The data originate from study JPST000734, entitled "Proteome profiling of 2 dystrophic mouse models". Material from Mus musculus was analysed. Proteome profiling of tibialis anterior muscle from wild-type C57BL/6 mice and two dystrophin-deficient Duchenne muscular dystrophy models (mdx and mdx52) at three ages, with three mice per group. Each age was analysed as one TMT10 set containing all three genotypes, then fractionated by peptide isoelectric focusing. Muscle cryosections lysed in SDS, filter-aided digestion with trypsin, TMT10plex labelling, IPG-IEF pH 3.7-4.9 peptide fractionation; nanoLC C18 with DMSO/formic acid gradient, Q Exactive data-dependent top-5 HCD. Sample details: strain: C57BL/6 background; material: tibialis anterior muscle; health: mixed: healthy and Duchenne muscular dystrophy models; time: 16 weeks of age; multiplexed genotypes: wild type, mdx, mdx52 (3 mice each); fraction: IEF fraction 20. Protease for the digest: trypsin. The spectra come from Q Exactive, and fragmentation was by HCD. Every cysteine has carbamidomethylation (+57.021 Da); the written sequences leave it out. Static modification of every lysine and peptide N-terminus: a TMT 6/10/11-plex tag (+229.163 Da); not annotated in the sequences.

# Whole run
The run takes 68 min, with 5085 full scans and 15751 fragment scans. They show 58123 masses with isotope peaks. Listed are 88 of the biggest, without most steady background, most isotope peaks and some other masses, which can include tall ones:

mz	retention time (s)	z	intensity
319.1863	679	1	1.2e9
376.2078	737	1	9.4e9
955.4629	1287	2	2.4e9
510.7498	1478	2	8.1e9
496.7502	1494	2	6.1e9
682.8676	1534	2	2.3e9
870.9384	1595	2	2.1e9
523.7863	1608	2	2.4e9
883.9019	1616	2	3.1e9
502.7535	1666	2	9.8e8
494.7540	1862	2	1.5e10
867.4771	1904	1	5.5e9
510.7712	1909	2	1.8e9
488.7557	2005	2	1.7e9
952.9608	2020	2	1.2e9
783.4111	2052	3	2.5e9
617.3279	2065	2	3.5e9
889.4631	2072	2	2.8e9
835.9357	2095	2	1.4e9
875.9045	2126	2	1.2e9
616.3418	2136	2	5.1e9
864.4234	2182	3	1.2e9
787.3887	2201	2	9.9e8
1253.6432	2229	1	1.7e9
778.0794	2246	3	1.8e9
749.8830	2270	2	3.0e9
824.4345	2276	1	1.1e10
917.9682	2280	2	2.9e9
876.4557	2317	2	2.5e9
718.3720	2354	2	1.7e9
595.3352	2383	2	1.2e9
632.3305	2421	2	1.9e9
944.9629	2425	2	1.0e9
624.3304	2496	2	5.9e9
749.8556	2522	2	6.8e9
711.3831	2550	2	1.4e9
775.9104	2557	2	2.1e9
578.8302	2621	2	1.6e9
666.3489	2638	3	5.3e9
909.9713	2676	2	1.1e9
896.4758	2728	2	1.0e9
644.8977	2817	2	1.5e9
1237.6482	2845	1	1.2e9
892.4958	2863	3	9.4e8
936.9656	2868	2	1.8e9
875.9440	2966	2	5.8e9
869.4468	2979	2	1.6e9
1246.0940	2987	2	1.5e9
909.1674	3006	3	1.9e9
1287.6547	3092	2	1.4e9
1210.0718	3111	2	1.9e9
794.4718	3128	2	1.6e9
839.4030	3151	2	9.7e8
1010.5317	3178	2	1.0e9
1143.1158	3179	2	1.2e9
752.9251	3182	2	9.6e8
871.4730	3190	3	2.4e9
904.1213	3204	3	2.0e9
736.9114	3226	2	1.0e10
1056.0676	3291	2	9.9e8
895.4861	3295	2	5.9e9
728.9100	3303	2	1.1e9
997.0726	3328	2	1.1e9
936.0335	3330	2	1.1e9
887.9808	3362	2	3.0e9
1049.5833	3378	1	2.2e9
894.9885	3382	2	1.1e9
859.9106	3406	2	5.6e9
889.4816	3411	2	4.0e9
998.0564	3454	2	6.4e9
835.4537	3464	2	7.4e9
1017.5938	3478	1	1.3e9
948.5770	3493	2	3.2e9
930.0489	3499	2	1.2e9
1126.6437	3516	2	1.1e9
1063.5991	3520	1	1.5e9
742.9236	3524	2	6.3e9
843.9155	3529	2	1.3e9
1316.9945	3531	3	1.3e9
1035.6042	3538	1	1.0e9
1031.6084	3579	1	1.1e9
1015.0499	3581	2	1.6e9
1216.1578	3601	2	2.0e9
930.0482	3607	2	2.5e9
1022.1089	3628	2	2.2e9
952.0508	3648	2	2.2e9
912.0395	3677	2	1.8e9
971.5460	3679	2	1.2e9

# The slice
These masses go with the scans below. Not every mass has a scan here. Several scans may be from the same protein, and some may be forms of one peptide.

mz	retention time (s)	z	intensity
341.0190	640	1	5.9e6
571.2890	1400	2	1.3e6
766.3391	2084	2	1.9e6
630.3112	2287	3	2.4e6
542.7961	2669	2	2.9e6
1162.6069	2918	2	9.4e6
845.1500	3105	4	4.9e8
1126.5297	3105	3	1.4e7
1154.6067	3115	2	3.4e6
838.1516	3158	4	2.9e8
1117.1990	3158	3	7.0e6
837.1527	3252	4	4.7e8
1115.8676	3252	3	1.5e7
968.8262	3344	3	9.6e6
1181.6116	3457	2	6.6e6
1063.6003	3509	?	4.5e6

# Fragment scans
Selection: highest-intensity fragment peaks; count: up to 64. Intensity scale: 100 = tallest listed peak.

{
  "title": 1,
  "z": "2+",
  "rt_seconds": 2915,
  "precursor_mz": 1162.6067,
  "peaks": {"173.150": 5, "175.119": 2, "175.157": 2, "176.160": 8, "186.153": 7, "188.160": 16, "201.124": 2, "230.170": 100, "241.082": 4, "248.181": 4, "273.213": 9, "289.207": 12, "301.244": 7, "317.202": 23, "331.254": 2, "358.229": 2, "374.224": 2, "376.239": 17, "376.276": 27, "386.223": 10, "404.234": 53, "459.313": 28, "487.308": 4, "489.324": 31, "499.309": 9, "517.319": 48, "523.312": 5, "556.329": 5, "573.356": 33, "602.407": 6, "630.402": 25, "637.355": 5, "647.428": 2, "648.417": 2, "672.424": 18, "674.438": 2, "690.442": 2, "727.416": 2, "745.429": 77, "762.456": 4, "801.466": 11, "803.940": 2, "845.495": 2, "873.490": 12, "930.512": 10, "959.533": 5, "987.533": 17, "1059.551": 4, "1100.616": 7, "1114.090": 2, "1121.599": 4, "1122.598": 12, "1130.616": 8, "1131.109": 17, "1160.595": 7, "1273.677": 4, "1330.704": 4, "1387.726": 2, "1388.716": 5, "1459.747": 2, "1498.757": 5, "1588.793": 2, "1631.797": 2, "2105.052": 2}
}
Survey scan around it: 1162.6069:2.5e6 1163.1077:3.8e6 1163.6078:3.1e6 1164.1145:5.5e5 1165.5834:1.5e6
ID: SSLLDQNLTEEEVNM[Oxidation]K, 99%
From: Dystonin (Dst, Q91ZU6)
Fragment matches: cleaved tag (230.170); b5 (745.429); b2 (404.234); b3 (517.319); y3-CH4SO (573.356); a3 (489.324); y2-CH4SO (459.313); y1 (376.276); b4 (630.402); b1 (317.202); y4-CH4SO (672.424); b7 (987.533); a2 (376.239); a1 (289.207); b6 (873.490); y5-CH4SO (801.466); y6-CH4SO (930.512); b2-H2O (386.223); b3-H2O (499.309); y8-CH4SO (1160.595); b8 (1100.616); a4 (602.407); a7 (959.533); y3 (637.355); y2 (523.312); y9-CH4SO (1273.677); y7-CH4SO (1059.551); b10 (1330.704); b11 (1459.747); b5-H2O (727.416); int(SL) (201.124); b12 (1588.793); y10-CH4SO (1387.726); a6 (845.495)

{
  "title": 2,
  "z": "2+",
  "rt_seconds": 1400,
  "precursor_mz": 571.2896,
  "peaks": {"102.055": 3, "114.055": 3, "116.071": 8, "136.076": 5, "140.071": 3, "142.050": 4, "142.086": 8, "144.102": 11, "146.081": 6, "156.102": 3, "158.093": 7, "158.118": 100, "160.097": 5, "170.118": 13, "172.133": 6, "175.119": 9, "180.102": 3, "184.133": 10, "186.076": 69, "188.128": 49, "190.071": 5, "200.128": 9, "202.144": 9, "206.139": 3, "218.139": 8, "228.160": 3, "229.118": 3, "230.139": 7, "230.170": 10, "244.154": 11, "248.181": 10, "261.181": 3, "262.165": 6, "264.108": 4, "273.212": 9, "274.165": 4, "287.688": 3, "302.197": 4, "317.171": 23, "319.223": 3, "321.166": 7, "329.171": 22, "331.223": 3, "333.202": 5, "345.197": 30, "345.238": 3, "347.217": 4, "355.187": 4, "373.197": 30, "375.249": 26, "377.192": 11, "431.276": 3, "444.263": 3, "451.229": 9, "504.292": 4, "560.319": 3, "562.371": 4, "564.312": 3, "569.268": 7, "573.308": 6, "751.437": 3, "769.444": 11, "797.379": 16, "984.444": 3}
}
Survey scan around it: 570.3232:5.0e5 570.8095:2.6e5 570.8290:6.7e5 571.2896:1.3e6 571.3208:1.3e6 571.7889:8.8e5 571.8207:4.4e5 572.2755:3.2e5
ID: N[Deamidated]VEYSSGR, 35%; or another sequence or form, 65%
From: C->U-editing enzyme APOBEC-2 (Apobec2, Q9WV35), if the peptide is right
Fragment matches: b1 (345.197); y7 (797.379); cleaved tag (230.170); y1 (175.119); y1-NH3 (158.093); y5 (569.268); b3 (573.308); imm(Y) (136.076); imm(E) (102.055); b2 (444.263)

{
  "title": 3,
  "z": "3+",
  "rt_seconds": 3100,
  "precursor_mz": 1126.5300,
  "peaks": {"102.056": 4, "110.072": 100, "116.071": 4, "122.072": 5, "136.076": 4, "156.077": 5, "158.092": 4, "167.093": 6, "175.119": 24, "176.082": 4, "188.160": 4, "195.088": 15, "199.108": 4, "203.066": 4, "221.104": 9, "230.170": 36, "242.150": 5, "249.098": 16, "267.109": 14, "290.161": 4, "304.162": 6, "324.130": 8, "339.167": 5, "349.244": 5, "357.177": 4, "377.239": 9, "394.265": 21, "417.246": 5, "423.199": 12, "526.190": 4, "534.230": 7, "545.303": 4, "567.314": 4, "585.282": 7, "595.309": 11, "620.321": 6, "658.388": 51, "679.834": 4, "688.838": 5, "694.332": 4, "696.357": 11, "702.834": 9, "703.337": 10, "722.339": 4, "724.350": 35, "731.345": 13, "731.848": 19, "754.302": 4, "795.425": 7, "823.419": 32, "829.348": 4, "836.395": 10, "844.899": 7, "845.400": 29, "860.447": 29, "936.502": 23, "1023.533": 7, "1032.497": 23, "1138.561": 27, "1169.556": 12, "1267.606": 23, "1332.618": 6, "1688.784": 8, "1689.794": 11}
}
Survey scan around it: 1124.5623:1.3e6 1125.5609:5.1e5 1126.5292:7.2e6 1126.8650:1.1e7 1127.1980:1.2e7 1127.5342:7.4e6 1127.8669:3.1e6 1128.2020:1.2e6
ID: FW[Dioxidation]EVISDEHGIDPTGTYHGDSDLQLER, 90%
From: Tubulin beta-4B chain (Tubb4b, P68372) (or a close relative)
Fragment matches: imm(H) (110.072); y5 (658.388); cleaved tag (230.170); b3 (724.350); b4 (823.419); b12++ (845.400); y7 (860.447); b7 (1138.561); y1 (175.119); y9 (1032.497); b8 (1267.606); b5 (936.502); b10++ isotope (731.848); int(EH-H2O) (249.098); int(HG) (195.088); int(EH) (267.109); b10++ (731.345); y10 (1169.556); int(HGID) (423.199); a3 (696.357); b12 (1689.794); b2 (595.309); b9++ isotope (703.337); b12-H2O++ (836.395); b9++ (702.834); b1 (377.239); int(EHG) (324.130); y15 (1688.784); y15++ (844.899); y10++ (585.282); a4 (795.425); b6 (1023.533); y2 (304.162); int(HG-CO) (167.093); y11 (1332.618); y3 (417.246); int(LQ) (242.150); a1 (349.244); a2 (567.314); y1-NH3 (158.092); y4 (545.303); int(SD) (203.066); imm(E) (102.056); int(PT) (199.108); int(DLQ) (357.177); b10-H2O++ (722.339); imm(Y) (136.076)

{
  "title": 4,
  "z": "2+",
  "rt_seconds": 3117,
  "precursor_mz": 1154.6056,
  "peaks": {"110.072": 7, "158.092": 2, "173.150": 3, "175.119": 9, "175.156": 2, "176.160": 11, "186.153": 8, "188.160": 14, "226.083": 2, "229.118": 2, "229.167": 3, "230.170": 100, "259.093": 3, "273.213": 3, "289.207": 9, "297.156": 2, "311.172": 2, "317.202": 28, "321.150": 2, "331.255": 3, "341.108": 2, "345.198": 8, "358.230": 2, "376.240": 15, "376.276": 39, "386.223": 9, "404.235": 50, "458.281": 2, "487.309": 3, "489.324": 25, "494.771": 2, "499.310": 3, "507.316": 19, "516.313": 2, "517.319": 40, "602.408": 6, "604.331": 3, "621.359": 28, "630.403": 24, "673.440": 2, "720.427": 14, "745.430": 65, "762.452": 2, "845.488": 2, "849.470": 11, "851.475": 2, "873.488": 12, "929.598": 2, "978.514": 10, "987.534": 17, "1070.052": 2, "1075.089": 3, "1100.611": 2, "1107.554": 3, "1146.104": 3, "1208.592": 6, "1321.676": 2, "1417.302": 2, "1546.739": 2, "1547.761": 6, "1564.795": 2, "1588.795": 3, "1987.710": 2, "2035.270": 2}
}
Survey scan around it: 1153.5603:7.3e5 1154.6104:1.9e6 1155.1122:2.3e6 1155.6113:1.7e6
Against scan 1, this peptide measures about 16.00 Da lighter. The peaks in common include scan 1's b3, b4, b5, b6, b7, b8, b12 and y1. Shifted by that mass: that scan's y2 to 507.316, y3 to 621.359.
ID: SSLLDQNLTEEEVNMK, 99%
From: Dystonin (Dst, Q91ZU6)
Fragment matches: cleaved tag (230.170); b5 (745.430); b2 (404.235); b3 (517.319); y1 (376.276); b1 (317.202); y3 (621.359); a3 (489.324); b4 (630.403); y2 (507.316); b7 (987.534); a2 (376.240); y4 (720.427); b6 (873.488); y5 (849.470); y6 (978.514); b2-H2O (386.223); a1 (289.207); a4 (602.408); y3-NH3 (604.331); y7 (1107.554); b3-H2O (499.310); prec-NH3++ (1146.104); b12 (1588.795); int(EE) (259.093); a6 (845.488); b8 (1100.611); y9 (1321.676); int(LD) (229.118)

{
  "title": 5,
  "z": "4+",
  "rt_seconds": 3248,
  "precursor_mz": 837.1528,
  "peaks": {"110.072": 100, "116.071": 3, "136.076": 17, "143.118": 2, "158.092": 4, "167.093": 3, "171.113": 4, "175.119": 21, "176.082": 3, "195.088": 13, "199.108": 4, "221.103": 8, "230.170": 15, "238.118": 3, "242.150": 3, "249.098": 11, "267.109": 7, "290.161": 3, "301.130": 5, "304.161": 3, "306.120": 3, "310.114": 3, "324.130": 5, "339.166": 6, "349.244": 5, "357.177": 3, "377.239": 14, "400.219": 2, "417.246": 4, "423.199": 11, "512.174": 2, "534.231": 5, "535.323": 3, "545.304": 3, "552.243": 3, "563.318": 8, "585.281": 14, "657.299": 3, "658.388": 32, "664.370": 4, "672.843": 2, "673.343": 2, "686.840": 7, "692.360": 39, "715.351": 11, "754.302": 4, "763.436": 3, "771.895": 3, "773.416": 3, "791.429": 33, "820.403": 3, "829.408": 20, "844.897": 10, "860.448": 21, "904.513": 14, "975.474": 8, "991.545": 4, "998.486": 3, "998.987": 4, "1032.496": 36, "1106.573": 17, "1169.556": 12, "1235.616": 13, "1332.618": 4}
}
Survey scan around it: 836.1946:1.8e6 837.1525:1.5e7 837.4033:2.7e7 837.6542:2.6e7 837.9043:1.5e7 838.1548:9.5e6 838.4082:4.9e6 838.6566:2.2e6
Compared with scan 3, this peptide measures about 31.99 Da lighter. The peaks in common include scan 3's y4, y5, y7, y9, y10, y10++, y11 and y15++. Shifted by that mass: scan 3's b2 to 563.318, b3 to 692.360, b4 to 791.429, b5 to 904.513, b6 to 991.545.
ID: FWEVISDEHGIDPTGTYHGDSDLQLER, 99%
From: Tubulin beta-4B chain (Tubb4b, P68372) (or a close relative)
Fragment matches: imm(H) (110.072); b3 (692.360); y9 (1032.496); b4 (791.429); y5 (658.388); y7 (860.448); y1 (175.119); b12++ (829.408); imm(Y) (136.076); b7 (1106.573); cleaved tag (230.170); b1 (377.239); b5 (904.513); y10++ (585.281); int(HG) (195.088); b8 (1235.616); y10 (1169.556); int(EH-H2O) (249.098); b10++ (715.351); int(HGID) (423.199); y15++ (844.897); b2 (563.318); y8 (975.474); b9++ (686.840); int(EH) (267.109); int(YH) (301.130); a1 (349.244); int(EHG) (324.130); y3 (417.246); b6 (991.545); a3 (664.370); b16-H2O++ isotope (998.987); int(GI) (171.113); y1-NH3 (158.092); y11 (1332.618); int(PT) (199.108); int(DLQ) (357.177); int(EHG-H2O) (306.120); y4 (545.304); b12-H2O++ (820.403); y6 (773.416); a4 (763.436); b11++ (771.895); y2 (304.161); int(LQ) (242.150); b16-H2O++ (998.486); int(HG-CO) (167.093); int(PTGTYH) (657.299); int(HGD) (310.114); a2 (535.323); int(GI-CO) (143.118); y3-NH3 (400.219)

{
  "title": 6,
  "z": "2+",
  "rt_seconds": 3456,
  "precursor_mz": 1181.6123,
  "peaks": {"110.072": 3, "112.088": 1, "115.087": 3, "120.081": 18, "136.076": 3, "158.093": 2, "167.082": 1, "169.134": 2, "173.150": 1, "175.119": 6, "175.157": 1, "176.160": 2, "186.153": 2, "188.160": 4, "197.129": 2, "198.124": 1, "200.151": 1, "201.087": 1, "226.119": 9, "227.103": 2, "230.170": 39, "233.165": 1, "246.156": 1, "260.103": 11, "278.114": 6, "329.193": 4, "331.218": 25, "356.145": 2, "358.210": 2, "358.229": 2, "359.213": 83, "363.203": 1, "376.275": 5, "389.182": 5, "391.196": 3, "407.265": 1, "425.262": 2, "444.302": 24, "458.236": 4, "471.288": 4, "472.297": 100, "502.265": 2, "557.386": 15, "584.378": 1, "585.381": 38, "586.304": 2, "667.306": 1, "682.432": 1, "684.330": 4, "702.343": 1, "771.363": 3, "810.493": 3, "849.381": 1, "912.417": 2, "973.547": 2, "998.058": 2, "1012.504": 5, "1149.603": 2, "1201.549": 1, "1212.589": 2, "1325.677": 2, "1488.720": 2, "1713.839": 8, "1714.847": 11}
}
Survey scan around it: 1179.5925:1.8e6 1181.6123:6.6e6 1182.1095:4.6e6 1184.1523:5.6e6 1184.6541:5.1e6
ID: ELIPQYLAELQSPEEM[Oxidation]AR, 90%
From: Tubulin-specific chaperone D (Tbcd, Q8BYA0)
Fragment matches: b2 (472.297); b1 (359.213); cleaved tag (230.170); b3 (585.381); a1 (331.218); a2 (444.302); a3 (557.386); y15-CH4SO isotope (1714.847); int(PQ) (226.119); y15-CH4SO (1713.839); y1 (175.119); y9-CH4SO (1012.504); int(PQY) (389.182); y6-CH4SO (684.330); y4-CH4SO (458.236); y3-CH4SO (329.193); imm(Y) (136.076); y7-CH4SO (771.363); b5 (810.493); y11-CH4SO (1212.589); int(PE) (227.103); y12-CH4SO (1325.677); b6 (973.547); int(PEE) (356.145); y1-NH3 (158.093); int(IPQY) (502.265); int(PQYLAE) (702.343); imm(R-NH3) (112.088); y2 (246.156); b4 (682.432); int(AE) (201.087); int(PQ-CO) (198.124)

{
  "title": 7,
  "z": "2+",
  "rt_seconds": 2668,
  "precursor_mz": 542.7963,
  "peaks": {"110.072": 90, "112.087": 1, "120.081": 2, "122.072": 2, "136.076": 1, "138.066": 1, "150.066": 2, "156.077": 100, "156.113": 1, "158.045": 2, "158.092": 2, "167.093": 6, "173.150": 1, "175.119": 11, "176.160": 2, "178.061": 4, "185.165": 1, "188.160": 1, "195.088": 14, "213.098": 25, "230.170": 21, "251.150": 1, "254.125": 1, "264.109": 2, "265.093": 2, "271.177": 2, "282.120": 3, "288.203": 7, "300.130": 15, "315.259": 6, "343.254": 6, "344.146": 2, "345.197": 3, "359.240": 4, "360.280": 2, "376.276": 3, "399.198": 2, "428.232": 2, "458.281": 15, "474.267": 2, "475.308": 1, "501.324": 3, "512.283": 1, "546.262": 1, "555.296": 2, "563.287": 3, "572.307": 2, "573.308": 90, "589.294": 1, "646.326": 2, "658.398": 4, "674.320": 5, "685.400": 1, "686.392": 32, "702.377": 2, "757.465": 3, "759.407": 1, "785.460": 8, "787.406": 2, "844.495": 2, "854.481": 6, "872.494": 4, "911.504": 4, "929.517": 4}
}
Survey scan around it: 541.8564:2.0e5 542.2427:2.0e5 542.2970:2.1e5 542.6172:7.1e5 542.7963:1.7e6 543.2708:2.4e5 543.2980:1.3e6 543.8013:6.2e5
ID: IDDIVSGH, 99%
From: T-complex protein 1 subunit gamma (Cct3, P80318)
Fragment matches: y1 (156.077); b3 (573.308); imm(H) (110.072); b4 (686.392); y2 (213.098); cleaved tag (230.170); b2 (458.281); y3 (300.130); y2-H2O (195.088); b5 (785.460); b1 (343.254); a1 (315.259); b6-H2O (854.481); a4 (658.398); b7 (929.517); b6 (872.494); b7-H2O (911.504); a5 (757.465); y3-H2O (282.120); y4 (399.198); int(DDI) (344.146); a6 (844.495); b3-H2O (555.296); y1-H2O (138.066); y5 (512.283)

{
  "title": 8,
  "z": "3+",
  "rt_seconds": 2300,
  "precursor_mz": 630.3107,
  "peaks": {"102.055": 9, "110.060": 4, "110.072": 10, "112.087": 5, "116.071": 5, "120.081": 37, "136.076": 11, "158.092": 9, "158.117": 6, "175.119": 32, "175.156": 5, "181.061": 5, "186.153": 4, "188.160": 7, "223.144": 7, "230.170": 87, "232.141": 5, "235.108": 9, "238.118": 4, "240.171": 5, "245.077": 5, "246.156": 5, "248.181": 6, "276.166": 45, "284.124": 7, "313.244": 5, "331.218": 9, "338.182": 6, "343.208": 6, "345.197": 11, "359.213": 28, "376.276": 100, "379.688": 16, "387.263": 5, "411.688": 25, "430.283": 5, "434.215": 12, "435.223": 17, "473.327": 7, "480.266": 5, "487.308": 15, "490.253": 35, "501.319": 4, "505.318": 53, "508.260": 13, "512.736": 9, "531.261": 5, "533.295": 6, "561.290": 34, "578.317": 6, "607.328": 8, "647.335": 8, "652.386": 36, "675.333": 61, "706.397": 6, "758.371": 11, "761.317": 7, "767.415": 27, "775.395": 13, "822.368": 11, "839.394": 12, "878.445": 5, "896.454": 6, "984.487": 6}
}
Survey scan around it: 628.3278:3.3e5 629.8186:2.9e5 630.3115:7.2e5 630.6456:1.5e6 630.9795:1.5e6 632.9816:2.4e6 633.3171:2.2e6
ID: no confident match

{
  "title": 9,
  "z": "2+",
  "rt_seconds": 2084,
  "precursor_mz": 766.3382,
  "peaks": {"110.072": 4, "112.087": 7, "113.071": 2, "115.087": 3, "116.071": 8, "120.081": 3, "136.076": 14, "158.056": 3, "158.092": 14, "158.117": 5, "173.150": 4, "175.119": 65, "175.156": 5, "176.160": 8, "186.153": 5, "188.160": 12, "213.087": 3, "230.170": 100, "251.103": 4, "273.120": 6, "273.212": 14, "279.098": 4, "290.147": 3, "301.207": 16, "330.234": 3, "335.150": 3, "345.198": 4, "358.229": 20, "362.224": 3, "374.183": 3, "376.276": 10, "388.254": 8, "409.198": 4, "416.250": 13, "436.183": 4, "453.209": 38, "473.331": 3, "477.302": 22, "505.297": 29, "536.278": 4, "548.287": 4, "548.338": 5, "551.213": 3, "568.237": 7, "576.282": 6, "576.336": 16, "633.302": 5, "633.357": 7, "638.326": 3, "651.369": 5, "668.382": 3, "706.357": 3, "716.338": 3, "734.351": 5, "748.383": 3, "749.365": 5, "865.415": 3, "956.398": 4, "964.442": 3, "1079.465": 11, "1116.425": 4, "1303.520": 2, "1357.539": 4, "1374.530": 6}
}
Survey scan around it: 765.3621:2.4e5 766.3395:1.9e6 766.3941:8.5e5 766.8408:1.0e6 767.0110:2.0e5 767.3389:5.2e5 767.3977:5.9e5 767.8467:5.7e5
ID: WCGTTEDYDR, 99%
From: 72 kDa type IV collagenase (Mmp2, P33434)
Fragment matches: cleaved tag (230.170); y1 (175.119); y3 (453.209); imm(Y) (136.076); y1-NH3 (158.092); b1 (416.250); b7 (1079.465); a1 (388.254); y4 (568.237); imm(R-NH3) (112.087); b2 (576.282); y2-NH3 (273.120); b4 (734.351); b3 (633.302); a2 (548.287); y3-NH3 (436.183); y8 (956.398); y9 (1116.425); b6 (964.442); y2 (290.147); a4 (706.357); y4-NH3 (551.213); b4-H2O (716.338)

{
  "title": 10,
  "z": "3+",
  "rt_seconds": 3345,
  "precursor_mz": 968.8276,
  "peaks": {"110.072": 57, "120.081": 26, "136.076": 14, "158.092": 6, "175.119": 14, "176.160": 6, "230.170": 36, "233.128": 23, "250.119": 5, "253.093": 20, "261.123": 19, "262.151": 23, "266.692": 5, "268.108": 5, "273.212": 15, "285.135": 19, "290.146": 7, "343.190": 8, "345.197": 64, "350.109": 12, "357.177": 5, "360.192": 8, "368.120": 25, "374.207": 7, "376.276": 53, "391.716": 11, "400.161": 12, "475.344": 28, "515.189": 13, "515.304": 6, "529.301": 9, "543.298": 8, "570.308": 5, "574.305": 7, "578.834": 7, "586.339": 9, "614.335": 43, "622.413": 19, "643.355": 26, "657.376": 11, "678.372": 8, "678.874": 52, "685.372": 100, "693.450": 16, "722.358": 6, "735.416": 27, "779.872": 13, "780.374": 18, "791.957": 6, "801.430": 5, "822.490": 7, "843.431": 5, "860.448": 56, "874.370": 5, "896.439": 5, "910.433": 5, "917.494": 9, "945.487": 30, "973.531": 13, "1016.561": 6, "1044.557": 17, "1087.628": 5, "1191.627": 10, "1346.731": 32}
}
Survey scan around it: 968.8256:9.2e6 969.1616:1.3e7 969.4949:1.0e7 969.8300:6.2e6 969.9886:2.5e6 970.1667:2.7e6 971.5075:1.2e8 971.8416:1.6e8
ID: DPTAAPYVFHDDPYLIPTSALESR, 99%
From: Small ribosomal subunit protein mS39 (Ptcd3, Q14C51)
Fragment matches: b5 (685.372); b1 (345.197); imm(H) (110.072); y8 (860.448); b4 (614.335); cleaved tag (230.170); y12 (1346.731); b7 (945.487); imm(F) (120.081); int(HDD) (368.120); y2 (262.151); int(PY-CO) (233.128); int(HD) (253.093); int(PY) (261.123); int(FH) (285.135); b12++ isotope (780.374); b8 (1044.557); y1 (175.119); imm(Y) (136.076); int(FHDD) (515.189); b12++ (779.872); y9 (973.531); int(FHD) (400.161); a5 (657.376); b9 (1191.627); a4 (586.339); a7 (917.494); b3 (543.298); int(PYV) (360.192); int(PYL) (374.207); a8 (1016.561); a3 (515.304); b11++ (722.358); y1-NH3 (158.092); int(PTSA) (357.177)

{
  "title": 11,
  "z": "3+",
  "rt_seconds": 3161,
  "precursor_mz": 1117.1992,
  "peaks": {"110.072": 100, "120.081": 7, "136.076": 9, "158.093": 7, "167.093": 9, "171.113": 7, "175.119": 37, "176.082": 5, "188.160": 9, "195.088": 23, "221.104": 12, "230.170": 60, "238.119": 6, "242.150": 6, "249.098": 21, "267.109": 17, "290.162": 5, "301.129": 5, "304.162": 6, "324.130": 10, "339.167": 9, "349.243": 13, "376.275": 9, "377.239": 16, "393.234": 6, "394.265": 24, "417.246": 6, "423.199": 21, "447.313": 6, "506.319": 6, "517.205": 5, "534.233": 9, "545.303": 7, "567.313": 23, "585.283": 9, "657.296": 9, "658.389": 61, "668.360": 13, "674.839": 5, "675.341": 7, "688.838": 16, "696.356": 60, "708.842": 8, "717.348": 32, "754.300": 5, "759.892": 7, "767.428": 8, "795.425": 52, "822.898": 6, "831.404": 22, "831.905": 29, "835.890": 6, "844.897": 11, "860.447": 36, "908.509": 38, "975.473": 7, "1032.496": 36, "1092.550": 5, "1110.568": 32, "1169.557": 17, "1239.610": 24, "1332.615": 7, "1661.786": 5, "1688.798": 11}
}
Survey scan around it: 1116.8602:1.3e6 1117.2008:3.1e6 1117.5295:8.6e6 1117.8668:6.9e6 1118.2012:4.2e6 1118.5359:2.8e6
Compared with scan 5, the neutral mass is about 3.99 Da heavier. The peaks in common include that scan's y5, y7, y8, y9, y10, y10++, y11 and y15++. Moved by the same mass: that scan's b2 to 567.313, b3 to 696.356, b4 to 795.425, b5 to 908.509, b7 to 1110.568.
ID: FW[Trp->Kynurenin]EVISDEHGIDPTGTYHGDSDLQLER, 90%
From: Tubulin beta-4B chain (Tubb4b, P68372) (or a close relative)
Fragment matches: imm(H) (110.072); y5 (658.389); b3 (696.356); cleaved tag (230.170); b4 (795.425); b5 (908.509); y1 (175.119); y7 (860.447); y9 (1032.496); b7 (1110.568); b10++ (717.348); b12++ isotope (831.905); b8 (1239.610); b2 (567.313); int(HG) (195.088); b12++ (831.404); int(HGID) (423.199); int(EH-H2O) (249.098); y10 (1169.557); int(EH) (267.109); b9++ (688.838); b1 (377.239); a1 (349.243); a3 (668.360); y15++ (844.897); y15 (1688.798); int(EHG) (324.130); int(PTGTYH) (657.296); int(HG-CO) (167.093); y10++ (585.283); imm(Y) (136.076); a4 (767.428); y4 (545.303); int(GI) (171.113); y8 (975.473); y11 (1332.615); imm(F) (120.081); y1-NH3 (158.093); y2 (304.162); int(LQ) (242.150); y15-H2O++ (835.890); y3 (417.246); b7-H2O (1092.550); int(YH) (301.129)

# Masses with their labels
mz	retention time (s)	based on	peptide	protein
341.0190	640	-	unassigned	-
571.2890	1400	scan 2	N[Deamidated]VEYSSGR (only a guess)	Apobec2, if the peptide is right
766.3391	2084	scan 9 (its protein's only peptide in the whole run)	WCGTTEDYDR	Mmp2 (rests on one peptide)
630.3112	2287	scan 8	unassigned	-
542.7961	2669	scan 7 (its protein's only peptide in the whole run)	IDDIVSGH	Cct3 (rests on one peptide)
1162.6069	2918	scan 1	SSLLDQNLTEEEVNM[Oxidation]K	Dst
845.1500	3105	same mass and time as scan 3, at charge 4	FW[Dioxidation]EVISDEHGIDPTGTYHGDSDLQLER	Tubb4b (or a close relative)
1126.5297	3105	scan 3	FW[Dioxidation]EVISDEHGIDPTGTYHGDSDLQLER	Tubb4b (or a close relative)
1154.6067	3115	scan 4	SSLLDQNLTEEEVNMK	Dst
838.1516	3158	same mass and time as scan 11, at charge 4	FW[Trp->Kynurenin]EVISDEHGIDPTGTYHGDSDLQLER	Tubb4b (or a close relative)
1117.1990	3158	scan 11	FW[Trp->Kynurenin]EVISDEHGIDPTGTYHGDSDLQLER	Tubb4b (or a close relative)
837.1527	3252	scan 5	FWEVISDEHGIDPTGTYHGDSDLQLER	Tubb4b (or a close relative)
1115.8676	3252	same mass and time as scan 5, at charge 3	FWEVISDEHGIDPTGTYHGDSDLQLER	Tubb4b (or a close relative)
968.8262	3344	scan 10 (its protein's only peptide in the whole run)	DPTAAPYVFHDDPYLIPTSALESR	Ptcd3 (rests on one peptide)
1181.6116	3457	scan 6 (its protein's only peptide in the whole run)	ELIPQYLAELQSPEEM[Oxidation]AR	Tbcd (rests on one peptide)
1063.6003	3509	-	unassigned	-